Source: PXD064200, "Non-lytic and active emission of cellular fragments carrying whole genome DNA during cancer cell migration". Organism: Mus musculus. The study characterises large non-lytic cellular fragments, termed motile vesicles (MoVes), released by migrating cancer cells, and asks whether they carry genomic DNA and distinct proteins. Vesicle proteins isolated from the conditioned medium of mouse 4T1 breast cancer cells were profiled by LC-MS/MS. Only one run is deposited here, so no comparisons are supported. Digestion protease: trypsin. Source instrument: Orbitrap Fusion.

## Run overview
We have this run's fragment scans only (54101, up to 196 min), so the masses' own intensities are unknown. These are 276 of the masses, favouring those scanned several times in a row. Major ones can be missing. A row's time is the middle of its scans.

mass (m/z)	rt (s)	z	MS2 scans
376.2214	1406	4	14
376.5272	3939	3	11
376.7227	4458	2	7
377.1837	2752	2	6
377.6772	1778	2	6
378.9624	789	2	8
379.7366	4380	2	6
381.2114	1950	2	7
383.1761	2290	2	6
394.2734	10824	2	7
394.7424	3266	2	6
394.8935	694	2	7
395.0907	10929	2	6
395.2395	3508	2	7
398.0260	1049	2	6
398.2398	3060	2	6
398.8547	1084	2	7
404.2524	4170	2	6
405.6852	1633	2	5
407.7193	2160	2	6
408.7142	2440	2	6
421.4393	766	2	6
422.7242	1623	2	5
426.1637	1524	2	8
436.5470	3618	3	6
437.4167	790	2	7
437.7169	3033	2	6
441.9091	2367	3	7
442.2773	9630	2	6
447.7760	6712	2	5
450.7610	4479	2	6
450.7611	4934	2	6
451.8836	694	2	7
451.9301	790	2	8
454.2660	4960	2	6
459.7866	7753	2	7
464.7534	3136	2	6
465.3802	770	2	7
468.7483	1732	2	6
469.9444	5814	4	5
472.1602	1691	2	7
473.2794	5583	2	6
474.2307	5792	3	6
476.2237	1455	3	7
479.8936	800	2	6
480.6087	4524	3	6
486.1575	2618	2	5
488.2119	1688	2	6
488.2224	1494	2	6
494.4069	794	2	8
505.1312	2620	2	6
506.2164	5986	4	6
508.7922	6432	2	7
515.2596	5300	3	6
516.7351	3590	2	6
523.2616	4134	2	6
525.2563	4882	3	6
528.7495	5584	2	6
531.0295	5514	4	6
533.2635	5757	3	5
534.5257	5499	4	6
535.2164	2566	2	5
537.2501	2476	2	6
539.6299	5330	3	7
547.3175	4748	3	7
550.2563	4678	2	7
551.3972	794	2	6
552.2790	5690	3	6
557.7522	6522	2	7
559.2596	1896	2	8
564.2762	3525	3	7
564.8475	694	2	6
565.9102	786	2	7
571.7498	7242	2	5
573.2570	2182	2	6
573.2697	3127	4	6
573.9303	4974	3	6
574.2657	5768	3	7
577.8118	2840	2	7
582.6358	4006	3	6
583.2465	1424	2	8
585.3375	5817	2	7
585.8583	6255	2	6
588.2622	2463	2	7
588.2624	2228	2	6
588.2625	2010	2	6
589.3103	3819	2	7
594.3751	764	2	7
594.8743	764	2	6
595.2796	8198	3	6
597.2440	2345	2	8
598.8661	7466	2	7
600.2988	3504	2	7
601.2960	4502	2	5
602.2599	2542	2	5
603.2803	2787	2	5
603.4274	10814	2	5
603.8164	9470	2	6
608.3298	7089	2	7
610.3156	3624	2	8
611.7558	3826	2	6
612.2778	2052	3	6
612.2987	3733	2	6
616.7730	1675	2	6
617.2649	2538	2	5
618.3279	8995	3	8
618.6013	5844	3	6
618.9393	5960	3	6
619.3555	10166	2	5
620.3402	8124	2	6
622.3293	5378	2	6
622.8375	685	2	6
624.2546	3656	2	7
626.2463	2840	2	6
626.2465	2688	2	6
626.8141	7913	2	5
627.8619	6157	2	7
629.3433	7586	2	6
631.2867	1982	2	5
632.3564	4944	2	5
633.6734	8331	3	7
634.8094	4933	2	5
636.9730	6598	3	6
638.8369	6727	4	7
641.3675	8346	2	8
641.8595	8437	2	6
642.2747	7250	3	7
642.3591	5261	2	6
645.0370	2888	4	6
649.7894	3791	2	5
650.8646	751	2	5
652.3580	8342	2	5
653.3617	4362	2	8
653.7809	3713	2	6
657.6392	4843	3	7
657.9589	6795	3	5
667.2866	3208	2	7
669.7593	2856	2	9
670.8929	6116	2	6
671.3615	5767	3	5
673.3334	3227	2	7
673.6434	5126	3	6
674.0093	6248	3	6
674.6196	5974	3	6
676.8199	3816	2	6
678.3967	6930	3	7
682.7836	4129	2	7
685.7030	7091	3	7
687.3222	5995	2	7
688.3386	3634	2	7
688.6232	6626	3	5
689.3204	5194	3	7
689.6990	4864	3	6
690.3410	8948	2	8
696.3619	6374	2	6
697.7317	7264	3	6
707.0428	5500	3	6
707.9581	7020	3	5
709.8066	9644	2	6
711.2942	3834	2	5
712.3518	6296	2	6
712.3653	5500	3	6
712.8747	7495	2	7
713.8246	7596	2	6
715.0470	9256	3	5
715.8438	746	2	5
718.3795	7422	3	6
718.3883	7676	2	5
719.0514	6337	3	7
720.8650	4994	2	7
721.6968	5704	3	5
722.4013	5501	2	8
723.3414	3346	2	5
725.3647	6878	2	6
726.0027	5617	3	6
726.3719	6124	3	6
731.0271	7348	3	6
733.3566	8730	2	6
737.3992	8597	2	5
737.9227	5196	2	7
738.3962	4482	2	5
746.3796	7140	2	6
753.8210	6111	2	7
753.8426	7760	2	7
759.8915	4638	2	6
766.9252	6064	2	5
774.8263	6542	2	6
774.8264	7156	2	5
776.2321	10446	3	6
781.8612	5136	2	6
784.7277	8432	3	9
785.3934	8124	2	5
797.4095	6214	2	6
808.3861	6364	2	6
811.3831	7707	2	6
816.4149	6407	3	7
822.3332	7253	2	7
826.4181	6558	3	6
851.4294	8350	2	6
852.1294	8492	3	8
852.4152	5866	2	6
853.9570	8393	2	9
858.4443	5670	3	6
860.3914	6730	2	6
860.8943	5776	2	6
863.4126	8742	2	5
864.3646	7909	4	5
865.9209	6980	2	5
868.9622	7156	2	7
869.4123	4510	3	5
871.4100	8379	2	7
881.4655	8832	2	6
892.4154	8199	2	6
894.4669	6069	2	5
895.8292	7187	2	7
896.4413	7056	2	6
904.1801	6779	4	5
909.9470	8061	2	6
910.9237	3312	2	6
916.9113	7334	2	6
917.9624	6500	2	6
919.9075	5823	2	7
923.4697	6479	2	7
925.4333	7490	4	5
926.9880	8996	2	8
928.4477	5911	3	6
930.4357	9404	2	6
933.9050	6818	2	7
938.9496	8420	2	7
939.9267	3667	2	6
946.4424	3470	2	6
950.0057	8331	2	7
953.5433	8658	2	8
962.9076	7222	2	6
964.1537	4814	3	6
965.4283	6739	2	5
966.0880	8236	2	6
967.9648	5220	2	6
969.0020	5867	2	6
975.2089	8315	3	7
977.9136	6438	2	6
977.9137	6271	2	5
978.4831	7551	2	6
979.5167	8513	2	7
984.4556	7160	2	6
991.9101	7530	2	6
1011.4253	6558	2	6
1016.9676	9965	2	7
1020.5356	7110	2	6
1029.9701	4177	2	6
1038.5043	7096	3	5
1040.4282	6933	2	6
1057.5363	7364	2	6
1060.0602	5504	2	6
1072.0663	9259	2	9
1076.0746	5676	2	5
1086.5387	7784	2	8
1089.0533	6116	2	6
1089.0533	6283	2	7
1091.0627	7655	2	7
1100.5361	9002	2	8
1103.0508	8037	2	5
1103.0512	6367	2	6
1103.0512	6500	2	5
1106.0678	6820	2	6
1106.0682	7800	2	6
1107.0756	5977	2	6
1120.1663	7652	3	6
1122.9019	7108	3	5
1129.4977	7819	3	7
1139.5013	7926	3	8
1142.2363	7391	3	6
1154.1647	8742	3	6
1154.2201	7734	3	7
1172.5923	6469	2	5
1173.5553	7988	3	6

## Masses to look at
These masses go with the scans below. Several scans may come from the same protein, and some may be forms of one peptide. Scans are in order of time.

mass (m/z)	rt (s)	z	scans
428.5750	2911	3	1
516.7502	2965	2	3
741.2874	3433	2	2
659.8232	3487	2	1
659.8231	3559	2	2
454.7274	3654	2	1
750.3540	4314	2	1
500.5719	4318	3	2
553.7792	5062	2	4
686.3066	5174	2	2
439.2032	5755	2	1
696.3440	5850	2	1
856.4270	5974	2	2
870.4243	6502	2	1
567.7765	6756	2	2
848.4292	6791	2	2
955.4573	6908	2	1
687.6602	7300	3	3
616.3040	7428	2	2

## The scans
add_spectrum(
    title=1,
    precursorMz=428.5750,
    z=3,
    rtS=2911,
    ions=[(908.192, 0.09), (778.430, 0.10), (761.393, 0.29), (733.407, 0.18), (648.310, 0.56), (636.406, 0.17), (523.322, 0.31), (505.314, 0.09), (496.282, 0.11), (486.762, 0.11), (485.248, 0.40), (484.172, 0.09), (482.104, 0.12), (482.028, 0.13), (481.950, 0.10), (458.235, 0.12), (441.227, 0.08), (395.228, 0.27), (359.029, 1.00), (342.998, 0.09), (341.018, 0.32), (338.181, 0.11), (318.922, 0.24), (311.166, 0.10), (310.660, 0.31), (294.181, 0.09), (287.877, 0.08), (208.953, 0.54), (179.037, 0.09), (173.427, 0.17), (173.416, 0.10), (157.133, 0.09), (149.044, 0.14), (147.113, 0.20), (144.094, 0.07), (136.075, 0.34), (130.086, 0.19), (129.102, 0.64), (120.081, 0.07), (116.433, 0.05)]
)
Rank 1: AGRAEYLKTFK, probability 99%
Assignments:
147.113  y1 +K
294.181  y2 +F
395.228  y3 +T
523.322  y4 +K
636.406  y5 +L
485.248  b5
648.310  b6 +Y
761.393  b7 +L
129.102  y1-H2O
130.086  y1-NH3
505.314  y4-H2O
486.762  b9-H2O++
120.081  immonium F
136.075  immonium Y

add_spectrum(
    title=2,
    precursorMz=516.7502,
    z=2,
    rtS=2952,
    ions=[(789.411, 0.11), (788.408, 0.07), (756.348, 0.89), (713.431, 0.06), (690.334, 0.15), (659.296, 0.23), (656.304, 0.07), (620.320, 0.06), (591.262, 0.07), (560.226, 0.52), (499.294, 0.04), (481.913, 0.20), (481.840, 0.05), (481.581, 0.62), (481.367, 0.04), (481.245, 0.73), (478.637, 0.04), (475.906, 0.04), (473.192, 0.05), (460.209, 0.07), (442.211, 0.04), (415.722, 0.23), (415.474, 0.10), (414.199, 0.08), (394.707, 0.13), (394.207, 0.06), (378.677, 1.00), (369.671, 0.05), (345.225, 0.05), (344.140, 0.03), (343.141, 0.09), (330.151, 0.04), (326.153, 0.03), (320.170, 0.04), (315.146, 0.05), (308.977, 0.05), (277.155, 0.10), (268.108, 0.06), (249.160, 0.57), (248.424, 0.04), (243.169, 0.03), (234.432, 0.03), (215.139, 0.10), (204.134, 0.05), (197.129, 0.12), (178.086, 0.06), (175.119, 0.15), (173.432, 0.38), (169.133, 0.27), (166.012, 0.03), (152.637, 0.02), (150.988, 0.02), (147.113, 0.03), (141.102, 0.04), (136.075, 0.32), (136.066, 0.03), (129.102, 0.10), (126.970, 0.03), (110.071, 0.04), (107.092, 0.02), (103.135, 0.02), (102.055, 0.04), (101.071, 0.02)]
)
Rank 1: LYPVSC[Carboxymethyl]HR, probability 98%
Assignments:
175.119  y1 +R
473.192  y3 +C[Carboxymethyl]H
560.226  y4 +S
659.296  y5 +V
330.151  y5++
756.348  y6 +P
378.677  y6++
460.209  y7++ +Y
277.155  b2 +LY
369.671  y6-H2O++
249.160  a2
169.133  internal PV-CO
197.129  internal PV
110.071  immonium H
136.075  immonium Y

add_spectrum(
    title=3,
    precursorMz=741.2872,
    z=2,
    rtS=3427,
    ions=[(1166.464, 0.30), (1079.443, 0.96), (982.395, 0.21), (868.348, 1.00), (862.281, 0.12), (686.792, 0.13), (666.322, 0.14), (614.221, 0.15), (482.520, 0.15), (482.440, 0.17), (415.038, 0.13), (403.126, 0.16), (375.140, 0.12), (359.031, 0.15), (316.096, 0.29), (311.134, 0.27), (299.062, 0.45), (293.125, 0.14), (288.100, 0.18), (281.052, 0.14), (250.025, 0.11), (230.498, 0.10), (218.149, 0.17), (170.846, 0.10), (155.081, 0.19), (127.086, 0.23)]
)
Rank 1: GPC[Carboxymethyl]SPNPC[Carboxymethyl]YNDAK, probability 99%
Assignments:
218.149  y2 +AK
868.348  y7
982.395  y8 +N
1079.443  y9 +P
1166.464  y10 +S
155.081  b2 +GP
316.096  b3 +C[Carboxymethyl]
403.126  b4 +S
614.221  b6 +PN
127.086  a2
288.100  a3

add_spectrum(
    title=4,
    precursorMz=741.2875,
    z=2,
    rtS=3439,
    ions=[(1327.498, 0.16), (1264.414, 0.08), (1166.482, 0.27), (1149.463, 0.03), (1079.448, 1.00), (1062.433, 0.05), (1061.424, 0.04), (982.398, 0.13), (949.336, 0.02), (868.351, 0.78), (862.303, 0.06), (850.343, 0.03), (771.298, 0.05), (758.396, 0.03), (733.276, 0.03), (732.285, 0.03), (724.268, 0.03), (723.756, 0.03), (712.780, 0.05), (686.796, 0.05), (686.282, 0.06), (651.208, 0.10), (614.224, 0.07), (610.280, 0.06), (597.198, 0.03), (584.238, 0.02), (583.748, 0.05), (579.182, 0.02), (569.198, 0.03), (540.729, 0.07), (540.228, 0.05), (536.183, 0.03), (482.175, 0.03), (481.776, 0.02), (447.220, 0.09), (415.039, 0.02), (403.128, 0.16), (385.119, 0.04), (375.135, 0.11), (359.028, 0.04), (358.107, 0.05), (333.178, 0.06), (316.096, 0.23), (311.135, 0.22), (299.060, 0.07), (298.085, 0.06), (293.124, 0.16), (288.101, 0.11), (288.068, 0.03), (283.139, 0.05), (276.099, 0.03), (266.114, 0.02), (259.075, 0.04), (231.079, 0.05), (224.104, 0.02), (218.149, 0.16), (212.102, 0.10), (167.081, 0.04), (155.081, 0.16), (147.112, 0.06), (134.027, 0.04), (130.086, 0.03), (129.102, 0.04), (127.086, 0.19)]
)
The same precursor as scan 3 and at about the same time. The peaks in common include scan 3's b3, b4, b6, y2, y7, y8, y9 and y10.
Rank 1: GPC[Carboxymethyl]SPNPC[Carboxymethyl]YNDAK, probability 99%
Assignments:
147.112  y1 +K
218.149  y2 +A
333.178  y3 +D
447.220  y4 +N
610.280  y5 +Y
771.298  y6 +C[Carboxymethyl]
868.351  y7 +P
982.398  y8 +N
1079.448  y9 +P
540.228  y9++
1166.482  y10 +S
583.748  y10++
1327.498  y11 +C[Carboxymethyl]
712.780  y12++ +P
155.081  b2 +GP
316.096  b3 +C[Carboxymethyl]
403.128  b4 +S
614.224  b6 +PN
1264.414  b11
129.102  y1-H2O
130.086  y1-NH3
850.343  y7-H2O
1061.424  y9-H2O
1062.433  y9-NH3
1149.463  y10-NH3
298.085  b3-H2O
385.119  b4-H2O
482.175  b5-H2O
597.198  b6-NH3
127.086  a2
288.101  a3
375.135  a4
732.285  prec-H2O++
212.102  internal PN
231.079  internal PC[Carboxymethyl]-CO
259.075  internal PC[Carboxymethyl]
536.183  internal NPC[Carboxymethyl]Y
651.208  internal PC[Carboxymethyl]YND

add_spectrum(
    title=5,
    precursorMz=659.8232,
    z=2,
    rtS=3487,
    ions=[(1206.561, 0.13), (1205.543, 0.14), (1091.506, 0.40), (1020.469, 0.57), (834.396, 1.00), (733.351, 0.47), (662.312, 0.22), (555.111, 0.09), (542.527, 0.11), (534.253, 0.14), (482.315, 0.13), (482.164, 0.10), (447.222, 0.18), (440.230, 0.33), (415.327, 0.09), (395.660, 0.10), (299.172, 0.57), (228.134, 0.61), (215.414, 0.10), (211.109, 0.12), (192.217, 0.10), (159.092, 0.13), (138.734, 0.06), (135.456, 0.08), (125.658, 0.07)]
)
Rank 1: INAWTAQSNS[Formyl]AK, probability 80%; INAWTAQS[Formyl]NSAK, probability 5%
Assignments, assuming the first:
447.222  y4
534.253  y5 +S
662.312  y6 +Q
733.351  y7 +A
834.396  y8 +T
1020.469  y9 +W
1091.506  y10 +A
1205.543  y11 +N
228.134  b2 +IN
299.172  b3 +A
211.109  b2-NH3
159.092  immonium W

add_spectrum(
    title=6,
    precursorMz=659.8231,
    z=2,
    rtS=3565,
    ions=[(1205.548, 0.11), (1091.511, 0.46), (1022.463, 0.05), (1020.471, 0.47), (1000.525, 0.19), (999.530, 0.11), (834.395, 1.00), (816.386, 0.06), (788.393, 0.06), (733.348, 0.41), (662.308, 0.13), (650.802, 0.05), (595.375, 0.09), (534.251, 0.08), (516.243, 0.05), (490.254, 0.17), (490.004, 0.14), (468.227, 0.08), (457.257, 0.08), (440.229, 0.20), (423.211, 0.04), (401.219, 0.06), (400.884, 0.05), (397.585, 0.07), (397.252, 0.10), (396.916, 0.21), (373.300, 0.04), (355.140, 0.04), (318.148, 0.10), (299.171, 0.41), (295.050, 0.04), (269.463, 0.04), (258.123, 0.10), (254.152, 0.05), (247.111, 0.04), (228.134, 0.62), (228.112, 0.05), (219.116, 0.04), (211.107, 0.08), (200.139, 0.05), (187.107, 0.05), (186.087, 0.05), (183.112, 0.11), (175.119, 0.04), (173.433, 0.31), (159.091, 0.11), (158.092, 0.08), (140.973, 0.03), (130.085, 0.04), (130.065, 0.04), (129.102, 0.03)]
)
Rank 1: INAWTAQS[Formyl]NSAK, probability 45%; INAWTAQSNS[Formyl]AK, probability 40%
Assignments, assuming the first:
534.251  y5
662.308  y6 +Q
733.348  y7 +A
834.395  y8 +T
1020.471  y9 +W
1091.511  y10 +A
1205.548  y11 +N
228.134  b2 +IN
299.171  b3 +A
129.102  y1-H2O
130.085  y1-NH3
516.243  y5-H2O
816.386  y8-H2O
211.107  b2-NH3
468.227  b4-NH3
200.139  a2
158.092  internal NA-CO
186.087  internal NA
258.123  internal AW
159.091  immonium W

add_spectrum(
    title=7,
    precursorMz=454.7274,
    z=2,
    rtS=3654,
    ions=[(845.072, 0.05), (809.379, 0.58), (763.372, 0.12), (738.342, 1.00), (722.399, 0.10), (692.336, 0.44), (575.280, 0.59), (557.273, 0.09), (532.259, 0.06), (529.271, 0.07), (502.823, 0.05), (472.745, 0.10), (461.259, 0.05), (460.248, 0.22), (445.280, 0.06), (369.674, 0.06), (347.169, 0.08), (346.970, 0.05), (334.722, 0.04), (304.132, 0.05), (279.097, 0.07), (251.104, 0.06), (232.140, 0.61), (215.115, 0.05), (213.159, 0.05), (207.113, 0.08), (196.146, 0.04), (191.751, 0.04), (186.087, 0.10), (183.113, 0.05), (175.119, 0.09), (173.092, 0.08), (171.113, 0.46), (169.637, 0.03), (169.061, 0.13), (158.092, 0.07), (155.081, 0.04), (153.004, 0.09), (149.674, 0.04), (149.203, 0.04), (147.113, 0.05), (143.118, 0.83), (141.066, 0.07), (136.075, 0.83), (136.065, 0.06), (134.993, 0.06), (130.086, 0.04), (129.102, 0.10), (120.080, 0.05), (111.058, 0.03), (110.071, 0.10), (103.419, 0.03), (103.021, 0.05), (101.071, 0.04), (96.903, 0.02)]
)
Rank 1: VAYS[Formyl]LDGR, probability 90%
Assignments:
175.119  y1 +R
232.140  y2 +G
347.169  y3 +D
460.248  y4 +L
575.280  y5 +S[Formyl]
738.342  y6 +Y
369.674  y6++
809.379  y7 +A
171.113  b2 +VA
158.092  y1-NH3
215.115  y2-NH3
557.273  y5-H2O
143.118  a2
251.104  internal YS[Formyl]-CO
279.097  internal YS[Formyl]
136.075  immonium Y

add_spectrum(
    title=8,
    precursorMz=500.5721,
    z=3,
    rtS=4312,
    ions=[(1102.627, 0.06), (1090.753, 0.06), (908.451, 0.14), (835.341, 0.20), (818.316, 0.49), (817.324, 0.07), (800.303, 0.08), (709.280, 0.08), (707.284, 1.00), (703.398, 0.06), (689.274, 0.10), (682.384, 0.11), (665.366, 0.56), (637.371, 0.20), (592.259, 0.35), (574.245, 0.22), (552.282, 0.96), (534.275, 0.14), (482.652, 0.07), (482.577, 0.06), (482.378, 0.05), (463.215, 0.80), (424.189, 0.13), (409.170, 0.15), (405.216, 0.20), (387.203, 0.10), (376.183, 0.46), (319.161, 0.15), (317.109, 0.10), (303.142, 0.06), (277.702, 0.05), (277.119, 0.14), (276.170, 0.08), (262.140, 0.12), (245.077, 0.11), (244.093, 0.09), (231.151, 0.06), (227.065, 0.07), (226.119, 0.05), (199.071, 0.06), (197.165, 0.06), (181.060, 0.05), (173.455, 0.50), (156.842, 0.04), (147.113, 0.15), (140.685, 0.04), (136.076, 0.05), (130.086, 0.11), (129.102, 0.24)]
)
Rank 1: KFEFIQDESGGDK, probability 99%
Assignments:
147.113  y1 +K
262.140  y2 +D
319.161  y3 +G
376.183  y4 +G
463.215  y5 +S
592.259  y6 +E
707.284  y7 +D
835.341  y8 +Q
276.170  b2 +KF
405.216  b3 +E
552.282  b4 +F
665.366  b5 +I
908.451  b7 +QD
129.102  y1-H2O
130.086  y1-NH3
574.245  y6-H2O
689.274  y7-H2O
817.324  y8-H2O
818.316  y8-NH3
409.170  y8-H2O++
387.203  b3-H2O
534.275  b4-H2O
637.371  a5
227.065  internal DE-H2O
244.093  internal QD
245.077  internal DE
277.119  internal FE
317.109  internal SGGD
424.189  internal FEF

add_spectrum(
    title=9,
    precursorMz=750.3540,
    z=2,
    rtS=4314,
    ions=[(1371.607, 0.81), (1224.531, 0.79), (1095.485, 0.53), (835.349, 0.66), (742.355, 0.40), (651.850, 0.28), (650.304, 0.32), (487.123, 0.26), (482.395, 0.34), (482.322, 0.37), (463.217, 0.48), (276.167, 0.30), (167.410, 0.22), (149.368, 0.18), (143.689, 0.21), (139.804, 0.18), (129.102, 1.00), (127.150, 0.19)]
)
Same neutral mass as scan 8, at another charge and at about the same time. Shared peaks include that scan's b2, y5 and y8.
Rank 1: KFEFIQDESGGDK, probability 90%
Assignments:
463.217  y5
835.349  y8 +QDE
1095.485  y10 +FI
1224.531  y11 +E
1371.607  y12 +F
276.167  b2 +KF
129.102  y1-H2O

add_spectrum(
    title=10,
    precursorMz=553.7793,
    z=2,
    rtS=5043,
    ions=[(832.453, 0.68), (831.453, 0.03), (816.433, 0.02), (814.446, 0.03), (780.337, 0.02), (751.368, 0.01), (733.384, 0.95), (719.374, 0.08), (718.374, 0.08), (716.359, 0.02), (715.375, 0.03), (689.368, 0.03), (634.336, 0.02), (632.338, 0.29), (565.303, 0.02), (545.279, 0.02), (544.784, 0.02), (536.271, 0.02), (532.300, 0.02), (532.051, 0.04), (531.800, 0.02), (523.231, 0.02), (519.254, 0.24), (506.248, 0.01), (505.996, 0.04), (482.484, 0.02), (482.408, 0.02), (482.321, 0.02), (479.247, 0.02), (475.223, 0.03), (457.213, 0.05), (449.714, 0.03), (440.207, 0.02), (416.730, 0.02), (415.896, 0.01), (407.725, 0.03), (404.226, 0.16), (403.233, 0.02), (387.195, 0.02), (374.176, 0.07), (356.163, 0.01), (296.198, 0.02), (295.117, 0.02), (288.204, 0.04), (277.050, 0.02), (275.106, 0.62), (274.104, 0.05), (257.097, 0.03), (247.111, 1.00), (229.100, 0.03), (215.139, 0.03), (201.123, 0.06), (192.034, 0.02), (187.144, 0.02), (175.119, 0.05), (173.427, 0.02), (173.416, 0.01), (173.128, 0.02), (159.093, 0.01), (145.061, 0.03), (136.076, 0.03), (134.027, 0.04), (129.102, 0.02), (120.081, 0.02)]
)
Rank 1: C[Carboxymethyl]LVTLDTQR, probability 99%
Assignments:
175.119  y1 +R
404.226  y3 +TQ
519.254  y4 +D
632.338  y5 +L
733.384  y6 +T
832.453  y7 +V
416.730  y7++
275.106  b2 +C[Carboxymethyl]L
374.176  b3 +V
475.223  b4 +T
387.195  y3-NH3
715.375  y6-H2O
716.359  y6-NH3
814.446  y7-H2O
407.725  y7-H2O++
257.097  b2-H2O
356.163  b3-H2O
457.213  b4-H2O
134.027  a1
247.111  a2
173.128  internal VT-CO
187.144  internal TL-CO
201.123  internal VT
215.139  internal TL
Another precursor seems to contribute: SGEISIDDIR [z=2] - b2 145.061, b3 274.104, y2 288.204, y3 403.233, y6 718.374, y7 831.453

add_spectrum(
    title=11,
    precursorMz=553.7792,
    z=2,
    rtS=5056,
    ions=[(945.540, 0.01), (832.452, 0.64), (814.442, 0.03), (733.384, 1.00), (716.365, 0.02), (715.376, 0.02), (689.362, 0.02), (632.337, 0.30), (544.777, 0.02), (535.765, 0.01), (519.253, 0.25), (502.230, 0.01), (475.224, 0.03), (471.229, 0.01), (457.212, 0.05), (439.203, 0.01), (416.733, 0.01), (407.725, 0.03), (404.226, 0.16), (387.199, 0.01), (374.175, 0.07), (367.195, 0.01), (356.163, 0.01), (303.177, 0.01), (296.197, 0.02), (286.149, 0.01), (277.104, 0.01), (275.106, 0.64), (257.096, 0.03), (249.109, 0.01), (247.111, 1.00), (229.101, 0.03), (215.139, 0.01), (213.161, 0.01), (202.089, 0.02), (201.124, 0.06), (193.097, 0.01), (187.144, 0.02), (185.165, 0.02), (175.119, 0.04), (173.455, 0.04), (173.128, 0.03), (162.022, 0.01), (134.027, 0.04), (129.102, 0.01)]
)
The same precursor as scan 10 and at about the same time. Recurring here: that scan's b4, y1, y3, y4, y5, y6, y7 and y7++.
Rank 1: C[Carboxymethyl]LVTLDTQR, probability 99%
Assignments:
175.119  y1 +R
303.177  y2 +Q
404.226  y3 +T
519.253  y4 +D
632.337  y5 +L
733.384  y6 +T
367.195  y6++
832.452  y7 +V
416.733  y7++
945.540  y8 +L
275.106  b2 +C[Carboxymethyl]L
374.175  b3 +V
475.224  b4 +T
286.149  y2-NH3
387.199  y3-NH3
502.230  y4-NH3
715.376  y6-H2O
716.365  y6-NH3
814.442  y7-H2O
407.725  y7-H2O++
257.096  b2-H2O
356.163  b3-H2O
457.212  b4-H2O
134.027  a1
247.111  a2
544.777  prec-H2O++
173.128  internal VT-CO
185.165  internal LV-CO
187.144  internal TL-CO
201.124  internal VT
213.161  internal LV
215.139  internal TL

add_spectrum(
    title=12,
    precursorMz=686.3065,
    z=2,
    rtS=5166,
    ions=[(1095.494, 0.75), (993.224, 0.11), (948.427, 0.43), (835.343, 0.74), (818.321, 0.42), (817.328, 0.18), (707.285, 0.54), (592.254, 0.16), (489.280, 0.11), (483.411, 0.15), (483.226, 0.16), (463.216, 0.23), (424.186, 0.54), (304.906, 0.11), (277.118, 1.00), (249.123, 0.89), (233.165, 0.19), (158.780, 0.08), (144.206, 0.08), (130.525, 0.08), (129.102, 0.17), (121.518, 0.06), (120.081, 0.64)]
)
Relative to scan 9, this peptide measures about 128.10 Da lighter. Shared peaks include scan 9's y5, y8 and y10.
Rank 1: FEFIQDESGGDK, probability 99%
Assignments:
463.216  y5
592.254  y6 +E
707.285  y7 +D
835.343  y8 +Q
948.427  y9 +I
1095.494  y10 +F
277.118  b2 +FE
424.186  b3 +F
129.102  y1-H2O
817.328  y8-H2O
818.321  y8-NH3
249.123  a2
120.081  immonium F

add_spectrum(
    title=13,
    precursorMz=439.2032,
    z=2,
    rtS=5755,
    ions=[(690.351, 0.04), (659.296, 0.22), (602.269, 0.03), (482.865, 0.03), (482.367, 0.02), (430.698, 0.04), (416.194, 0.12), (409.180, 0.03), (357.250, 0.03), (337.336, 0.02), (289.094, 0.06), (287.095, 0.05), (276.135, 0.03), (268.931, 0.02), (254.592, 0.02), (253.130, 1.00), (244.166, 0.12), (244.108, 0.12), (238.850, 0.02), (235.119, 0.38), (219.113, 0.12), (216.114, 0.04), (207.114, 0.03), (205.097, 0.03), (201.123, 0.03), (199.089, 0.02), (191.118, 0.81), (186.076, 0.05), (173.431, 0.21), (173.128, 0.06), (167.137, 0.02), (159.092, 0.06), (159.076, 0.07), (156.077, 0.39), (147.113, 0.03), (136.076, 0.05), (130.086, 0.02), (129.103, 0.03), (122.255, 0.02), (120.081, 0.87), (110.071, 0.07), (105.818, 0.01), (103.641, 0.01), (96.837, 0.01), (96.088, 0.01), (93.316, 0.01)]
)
Rank 1: AFGWYPH, probability 95%
Assignments:
156.077  y1 +H
253.130  y2 +P
416.194  y3 +Y
602.269  y4 +W
659.296  y5 +G
219.113  b2 +AF
276.135  b3 +G
235.119  y2-H2O
191.118  a2
205.097  internal FG
216.114  internal GW-CO
244.108  internal GW
110.071  immonium H
120.081  immonium F
136.076  immonium Y
159.092  immonium W

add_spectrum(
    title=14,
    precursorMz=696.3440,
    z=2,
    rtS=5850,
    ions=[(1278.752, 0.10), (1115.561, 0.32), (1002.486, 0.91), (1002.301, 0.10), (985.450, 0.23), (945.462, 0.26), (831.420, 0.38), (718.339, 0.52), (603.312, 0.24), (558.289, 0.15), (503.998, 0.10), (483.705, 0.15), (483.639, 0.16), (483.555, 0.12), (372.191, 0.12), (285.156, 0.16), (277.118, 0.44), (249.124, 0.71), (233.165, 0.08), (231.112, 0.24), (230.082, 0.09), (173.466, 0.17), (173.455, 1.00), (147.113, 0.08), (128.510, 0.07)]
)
Rank 1: EFLGNLDNNS[Formyl]LK, probability 85%
Assignments:
147.113  y1 +K
603.312  y5
718.339  y6 +D
831.420  y7 +L
945.462  y8 +N
1002.486  y9 +G
1115.561  y10 +L
558.289  y10++
277.118  b2 +EF
985.450  y9-NH3
372.191  b3-H2O
249.124  a2
285.156  internal LGN

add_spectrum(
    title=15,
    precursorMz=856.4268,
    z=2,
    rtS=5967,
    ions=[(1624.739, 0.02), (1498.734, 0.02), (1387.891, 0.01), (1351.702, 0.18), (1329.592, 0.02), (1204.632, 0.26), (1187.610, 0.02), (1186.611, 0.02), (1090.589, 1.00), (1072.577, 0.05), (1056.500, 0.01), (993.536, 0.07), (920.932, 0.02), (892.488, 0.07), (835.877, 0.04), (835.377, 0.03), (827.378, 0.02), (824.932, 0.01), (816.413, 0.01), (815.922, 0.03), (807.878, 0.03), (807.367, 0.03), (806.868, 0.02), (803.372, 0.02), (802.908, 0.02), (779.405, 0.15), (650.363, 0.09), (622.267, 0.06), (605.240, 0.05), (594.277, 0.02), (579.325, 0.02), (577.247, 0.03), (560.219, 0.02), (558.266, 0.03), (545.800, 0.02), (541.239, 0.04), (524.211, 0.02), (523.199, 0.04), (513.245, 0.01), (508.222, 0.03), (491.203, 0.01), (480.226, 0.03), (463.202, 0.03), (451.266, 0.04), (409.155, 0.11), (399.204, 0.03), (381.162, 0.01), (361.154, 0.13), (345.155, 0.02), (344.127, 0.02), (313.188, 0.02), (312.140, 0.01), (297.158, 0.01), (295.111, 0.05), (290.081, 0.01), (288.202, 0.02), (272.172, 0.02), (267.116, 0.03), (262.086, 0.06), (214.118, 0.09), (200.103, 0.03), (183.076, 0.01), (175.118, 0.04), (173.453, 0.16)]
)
Rank 1: VNM[Oxidation]FNPTLEAQYIR, probability 99%
Assignments:
175.118  y1 +R
288.202  y2 +I
451.266  y3 +Y
579.325  y4 +Q
650.363  y5 +A
779.405  y6 +E
892.488  y7 +L
993.536  y8 +T
1090.589  y9 +P
545.800  y9++
1204.632  y10 +N
1351.702  y11 +F
1498.734  y12 +M[Oxidation]
214.118  b2 +VN
361.154  b3 +M[Oxidation]
508.222  b4 +F
622.267  b5 +N
1072.577  y9-H2O
1186.611  y10-H2O
1187.610  y10-NH3
297.158  b3-CH4SO
344.127  b3-NH3
558.266  b5-CH4SO
605.240  b5-NH3
480.226  a4
200.103  internal AQ
262.086  internal NM[Oxidation]
267.116  internal M[Oxidation]F-CO
295.111  internal M[Oxidation]F
409.155  internal NM[Oxidation]F
523.199  internal NM[Oxidation]FN

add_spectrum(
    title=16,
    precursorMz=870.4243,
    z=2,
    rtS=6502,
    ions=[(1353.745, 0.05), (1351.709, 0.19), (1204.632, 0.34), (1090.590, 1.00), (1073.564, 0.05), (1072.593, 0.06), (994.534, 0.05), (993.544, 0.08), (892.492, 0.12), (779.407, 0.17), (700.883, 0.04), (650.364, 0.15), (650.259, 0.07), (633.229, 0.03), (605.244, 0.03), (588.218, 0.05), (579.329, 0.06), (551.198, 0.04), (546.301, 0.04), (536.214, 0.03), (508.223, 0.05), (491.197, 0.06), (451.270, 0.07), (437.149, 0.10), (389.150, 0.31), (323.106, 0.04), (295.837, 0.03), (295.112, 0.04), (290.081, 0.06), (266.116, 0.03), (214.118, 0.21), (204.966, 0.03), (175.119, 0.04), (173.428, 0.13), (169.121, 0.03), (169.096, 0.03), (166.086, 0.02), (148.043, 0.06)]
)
Relative to scan 15, this peptide measures about 28.00 Da heavier. Recurring here: scan 15's y4, y5, y6, y7, y8, y9, y10 and y11. Moved by the same mass: that scan's b3 to 389.150, b4 to 536.214, b5 to 650.259.
Rank 1: [Formyl]-VNM[Oxidation]FNPTLEAQYIR, probability 85%
Assignments:
175.119  y1 +R
451.270  y3 +YI
579.329  y4 +Q
650.364  y5 +A
779.407  y6 +E
892.492  y7 +L
993.544  y8 +T
1090.590  y9 +P
1204.632  y10 +N
1351.709  y11 +F
389.150  b3 +[Formyl]-VNM[Oxidation]
536.214  b4 +F
650.259  b5 +N
1072.593  y9-H2O
1073.564  y9-NH3
633.229  b5-NH3
214.118  a2
508.223  a4
295.112  internal M[Oxidation]F

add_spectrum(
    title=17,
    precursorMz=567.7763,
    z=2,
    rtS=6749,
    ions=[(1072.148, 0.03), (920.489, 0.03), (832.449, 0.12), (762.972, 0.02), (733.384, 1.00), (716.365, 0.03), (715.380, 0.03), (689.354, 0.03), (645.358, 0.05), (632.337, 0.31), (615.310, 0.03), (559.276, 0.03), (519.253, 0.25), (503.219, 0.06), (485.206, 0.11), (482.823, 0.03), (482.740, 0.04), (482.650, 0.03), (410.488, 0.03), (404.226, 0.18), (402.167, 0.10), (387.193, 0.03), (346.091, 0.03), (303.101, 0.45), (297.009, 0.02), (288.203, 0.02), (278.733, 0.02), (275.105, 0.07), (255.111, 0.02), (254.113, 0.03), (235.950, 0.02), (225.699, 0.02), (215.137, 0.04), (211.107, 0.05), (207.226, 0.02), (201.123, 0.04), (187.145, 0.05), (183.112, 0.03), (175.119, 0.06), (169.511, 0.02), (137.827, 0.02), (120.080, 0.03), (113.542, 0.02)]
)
Relative to scan 10, this peptide measures about 27.99 Da heavier. The peaks in common include scan 10's y1, y3, y4, y5, y6 and y7. Shifted by that mass: scan 10's b2 to 303.101, b3 to 402.167, b4 to 503.219.
Rank 1: [Formyl]-C[Carboxymethyl]LVTLDTQR, probability 90%
Assignments:
175.119  y1 +R
404.226  y3 +TQ
519.253  y4 +D
632.337  y5 +L
733.384  y6 +T
832.449  y7 +V
303.101  b2 +[Formyl]-C[Carboxymethyl]L
402.167  b3 +V
503.219  b4 +T
615.310  y5-NH3
715.380  y6-H2O
716.365  y6-NH3
485.206  b4-H2O
275.105  a2
183.112  internal VT-H2O
187.145  internal TL-CO
201.123  internal VT
215.137  internal TL

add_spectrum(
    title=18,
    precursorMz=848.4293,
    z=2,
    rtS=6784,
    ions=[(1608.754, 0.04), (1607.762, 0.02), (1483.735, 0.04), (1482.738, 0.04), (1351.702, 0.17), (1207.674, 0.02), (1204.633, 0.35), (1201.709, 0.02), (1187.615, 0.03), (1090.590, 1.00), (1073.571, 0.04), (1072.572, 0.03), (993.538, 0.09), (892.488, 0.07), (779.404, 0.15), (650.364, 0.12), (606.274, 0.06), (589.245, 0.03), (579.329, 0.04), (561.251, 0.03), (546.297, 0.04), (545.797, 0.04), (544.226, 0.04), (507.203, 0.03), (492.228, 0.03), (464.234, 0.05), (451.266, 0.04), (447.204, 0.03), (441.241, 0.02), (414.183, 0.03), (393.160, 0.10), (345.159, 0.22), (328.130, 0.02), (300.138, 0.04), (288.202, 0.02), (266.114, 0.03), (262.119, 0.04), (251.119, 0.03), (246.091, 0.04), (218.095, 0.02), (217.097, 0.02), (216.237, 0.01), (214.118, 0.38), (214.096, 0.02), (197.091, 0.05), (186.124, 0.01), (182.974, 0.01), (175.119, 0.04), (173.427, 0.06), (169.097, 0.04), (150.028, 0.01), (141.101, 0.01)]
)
Against scan 15, the neutral mass is about 15.99 Da lighter. Recurring here: that scan's y5, y6, y7, y8, y9, y9++, y10 and y11. Moved by the same mass: scan 15's b3 to 345.159, b4 to 492.228, b5 to 606.274, y12 to 1482.738.
Rank 1: VNMFNPTLEAQYIR, probability 99%
Assignments:
175.119  y1 +R
288.202  y2 +I
451.266  y3 +Y
579.329  y4 +Q
650.364  y5 +A
779.404  y6 +E
892.488  y7 +L
993.538  y8 +T
1090.590  y9 +P
545.797  y9++
1204.633  y10 +N
1351.702  y11 +F
1482.738  y12 +M
214.118  b2 +VN
345.159  b3 +M
492.228  b4 +F
606.274  b5 +N
1072.572  y9-H2O
1073.571  y9-NH3
1187.615  y10-NH3
197.091  b2-NH3
328.130  b3-NH3
589.245  b5-NH3
186.124  a2
464.234  a4
218.095  internal NM-CO
246.091  internal NM
262.119  internal FN
393.160  internal NMF
507.203  internal NMFN
546.297  y9++ M+1
1483.735  y12 M+1

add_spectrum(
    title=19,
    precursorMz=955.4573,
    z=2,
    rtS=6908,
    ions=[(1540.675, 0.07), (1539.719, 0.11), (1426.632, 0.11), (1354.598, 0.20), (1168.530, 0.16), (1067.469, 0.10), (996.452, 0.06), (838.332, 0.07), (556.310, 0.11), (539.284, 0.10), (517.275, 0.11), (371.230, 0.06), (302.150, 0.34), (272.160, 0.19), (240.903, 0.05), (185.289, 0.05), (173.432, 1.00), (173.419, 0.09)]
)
Rank 1: TGIVNAWTASNYDSKPW, probability 99%
Assignments:
302.150  y2 +PW
517.275  y4 +SK
996.452  y8
1067.469  y9 +A
1168.530  y10 +T
1354.598  y11 +W
272.160  b3 +TGI
371.230  b4 +V
556.310  b6 +NA
539.284  b6-NH3

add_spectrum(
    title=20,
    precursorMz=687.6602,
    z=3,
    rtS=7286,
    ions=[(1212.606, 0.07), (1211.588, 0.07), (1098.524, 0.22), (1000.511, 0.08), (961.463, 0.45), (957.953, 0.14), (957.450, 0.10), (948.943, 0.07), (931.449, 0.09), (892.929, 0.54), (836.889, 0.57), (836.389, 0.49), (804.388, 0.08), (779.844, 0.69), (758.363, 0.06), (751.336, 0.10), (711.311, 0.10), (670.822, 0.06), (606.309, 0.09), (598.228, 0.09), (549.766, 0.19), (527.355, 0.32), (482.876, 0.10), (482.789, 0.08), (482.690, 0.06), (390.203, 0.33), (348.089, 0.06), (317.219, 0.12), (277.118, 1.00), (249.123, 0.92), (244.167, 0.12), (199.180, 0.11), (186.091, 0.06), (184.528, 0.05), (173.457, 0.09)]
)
Rank 1: FELLGC[Carboxymethyl]ELHGC[Carboxymethyl]SEPLGLK, probability 99%
Assignments:
317.219  y3 +GLK
527.355  y5 +PL
961.463  y9
1098.524  y10 +H
549.766  y10++
606.309  y11++ +L
670.822  y12++ +E
751.336  y13++ +C[Carboxymethyl]
779.844  y14++ +G
836.389  y15++ +L
892.929  y16++ +L
957.450  y17++ +E
277.118  b2 +FE
390.203  b3 +L
249.123  a2
836.889  y15++ M+1
957.953  y17++ M+1

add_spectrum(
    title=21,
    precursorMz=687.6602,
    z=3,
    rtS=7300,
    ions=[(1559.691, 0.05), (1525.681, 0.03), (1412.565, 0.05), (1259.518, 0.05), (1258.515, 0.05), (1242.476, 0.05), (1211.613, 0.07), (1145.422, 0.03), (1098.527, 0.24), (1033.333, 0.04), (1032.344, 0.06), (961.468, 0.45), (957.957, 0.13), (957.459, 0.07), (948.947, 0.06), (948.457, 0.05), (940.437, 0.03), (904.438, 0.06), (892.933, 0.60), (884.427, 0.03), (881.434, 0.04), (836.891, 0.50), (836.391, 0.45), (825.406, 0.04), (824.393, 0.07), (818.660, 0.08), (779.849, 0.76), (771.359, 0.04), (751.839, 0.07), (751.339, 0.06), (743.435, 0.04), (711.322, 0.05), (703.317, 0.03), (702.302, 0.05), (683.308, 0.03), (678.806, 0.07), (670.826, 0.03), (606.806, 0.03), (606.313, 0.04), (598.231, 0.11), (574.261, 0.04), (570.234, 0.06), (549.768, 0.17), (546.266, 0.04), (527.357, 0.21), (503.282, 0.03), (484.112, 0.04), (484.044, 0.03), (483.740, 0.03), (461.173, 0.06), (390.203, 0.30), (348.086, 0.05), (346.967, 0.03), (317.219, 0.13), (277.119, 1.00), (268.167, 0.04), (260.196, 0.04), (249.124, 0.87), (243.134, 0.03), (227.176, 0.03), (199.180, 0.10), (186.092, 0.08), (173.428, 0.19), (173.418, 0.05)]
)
Same precursor as scan 20 and at about the same time. The peaks in common include that scan's y10++, y11++, y12++, y13++, y14++, y15++, y16++ and y17++.
Rank 1: FELLGC[Carboxymethyl]ELHGC[Carboxymethyl]SEPLGLK, probability 99%
Assignments:
260.196  y2 +LK
317.219  y3 +G
527.357  y5 +PL
743.435  y7 +SE
904.438  y8 +C[Carboxymethyl]
961.468  y9 +G
1098.527  y10 +H
549.768  y10++
1211.613  y11 +L
606.313  y11++
670.826  y12++ +E
751.339  y13++ +C[Carboxymethyl]
779.849  y14++ +G
836.391  y15++ +L
892.933  y16++ +L
957.459  y17++ +E
277.119  b2 +FE
390.203  b3 +L
503.282  b4 +L
884.427  y16-NH3++
948.457  y17-H2O++
703.317  b6-H2O
249.124  a2
199.180  internal LL-CO
227.176  internal LL
243.134  internal EL
268.167  internal PLG
348.086  internal GC[Carboxymethyl]E
461.173  internal LGC[Carboxymethyl]E
751.839  y13++ M+1
836.891  y15++ M+1
957.957  y17++ M+1

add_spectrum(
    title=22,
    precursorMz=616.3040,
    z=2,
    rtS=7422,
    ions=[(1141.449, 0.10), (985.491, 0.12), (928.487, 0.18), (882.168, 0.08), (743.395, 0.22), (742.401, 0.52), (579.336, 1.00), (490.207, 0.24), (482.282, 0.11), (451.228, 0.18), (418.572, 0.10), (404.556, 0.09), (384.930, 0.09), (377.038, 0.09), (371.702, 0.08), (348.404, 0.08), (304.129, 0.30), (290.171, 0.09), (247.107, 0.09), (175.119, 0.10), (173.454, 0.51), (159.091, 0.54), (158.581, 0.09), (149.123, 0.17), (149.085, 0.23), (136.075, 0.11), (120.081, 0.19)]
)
Rank 1: [Formyl]-AFGWYPHLGR, probability 90%
Assignments:
175.119  y1 +R
482.282  y4 +HLG
579.336  y5 +P
290.171  y5++
742.401  y6 +Y
371.702  y6++
928.487  y7 +W
985.491  y8 +G
247.107  b2 +[Formyl]-AF
304.129  b3 +G
490.207  b4 +W
120.081  immonium F
136.075  immonium Y
159.091  immonium W

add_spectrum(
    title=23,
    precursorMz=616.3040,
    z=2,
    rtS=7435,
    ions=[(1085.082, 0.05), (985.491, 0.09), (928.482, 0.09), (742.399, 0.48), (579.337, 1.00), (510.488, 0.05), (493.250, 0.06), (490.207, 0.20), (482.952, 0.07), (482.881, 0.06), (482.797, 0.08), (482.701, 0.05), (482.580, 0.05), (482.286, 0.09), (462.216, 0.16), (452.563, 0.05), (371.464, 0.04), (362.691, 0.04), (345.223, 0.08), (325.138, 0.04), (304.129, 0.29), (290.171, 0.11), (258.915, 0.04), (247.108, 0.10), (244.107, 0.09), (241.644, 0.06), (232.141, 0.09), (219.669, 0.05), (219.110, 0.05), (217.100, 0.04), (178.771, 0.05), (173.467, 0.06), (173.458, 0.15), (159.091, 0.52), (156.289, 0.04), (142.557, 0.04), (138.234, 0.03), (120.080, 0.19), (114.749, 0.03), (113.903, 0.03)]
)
Same precursor as scan 22 and at about the same time. The peaks in common include scan 22's b3, b4, y4, y5, y5++, y6, y7 and y8.
Rank 1: [Formyl]-AFGWYPHLGR, probability 90%
Assignments:
232.141  y2 +GR
345.223  y3 +L
482.286  y4 +H
579.337  y5 +P
290.171  y5++
742.399  y6 +Y
928.482  y7 +W
985.491  y8 +G
493.250  y8++
247.108  b2 +[Formyl]-AF
304.129  b3 +G
490.207  b4 +W
219.110  a2
462.216  a4
244.107  internal GW
120.080  immonium F
159.091  immonium W

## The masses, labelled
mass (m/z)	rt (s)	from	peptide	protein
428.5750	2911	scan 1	AGRAEYLKTFK	Mfge8
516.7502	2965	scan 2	LYPVSC[Carboxymethyl]HR	Mfge8
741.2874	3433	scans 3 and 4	GPC[Carboxymethyl]SPNPC[Carboxymethyl]YNDAK	Mfge8
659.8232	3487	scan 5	INAWTAQSNS[Formyl]AK (site uncertain)	Mfge8
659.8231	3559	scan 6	INAWTAQS[Formyl]NSAK (site uncertain)	Mfge8
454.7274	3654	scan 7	VAYS[Formyl]LDGR	Mfge8
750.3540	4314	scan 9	KFEFIQDESGGDK	Mfge8
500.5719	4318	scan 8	KFEFIQDESGGDK	Mfge8
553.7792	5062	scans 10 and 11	C[Carboxymethyl]LVTLDTQR	Mfge8
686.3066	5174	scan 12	FEFIQDESGGDK	Mfge8
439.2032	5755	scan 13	AFGWYPH	Mfge8
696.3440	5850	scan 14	EFLGNLDNNS[Formyl]LK	Mfge8
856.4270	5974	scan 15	VNM[Oxidation]FNPTLEAQYIR	a variant or close relative of Mfge8
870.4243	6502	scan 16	[Formyl]-VNM[Oxidation]FNPTLEAQYIR	a variant or close relative of Mfge8
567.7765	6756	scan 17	[Formyl]-C[Carboxymethyl]LVTLDTQR	Mfge8
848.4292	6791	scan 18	VNMFNPTLEAQYIR	a variant or close relative of Mfge8
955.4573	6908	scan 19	TGIVNAWTASNYDSKPW	Mfge8
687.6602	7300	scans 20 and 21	FELLGC[Carboxymethyl]ELHGC[Carboxymethyl]SEPLGLK	Mfge8
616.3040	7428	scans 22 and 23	[Formyl]-AFGWYPHLGR	Mfge8

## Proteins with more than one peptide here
- Scans 1, 2, 3, 4, 5, 6, 7, 8, 9, 10, 11, 12, 13, 14, 15, 16, 17, 18, 19, 20, 21, 22 and 23: 14 peptides of Lactadherin (Mfge8, P21956) or of its close relatives.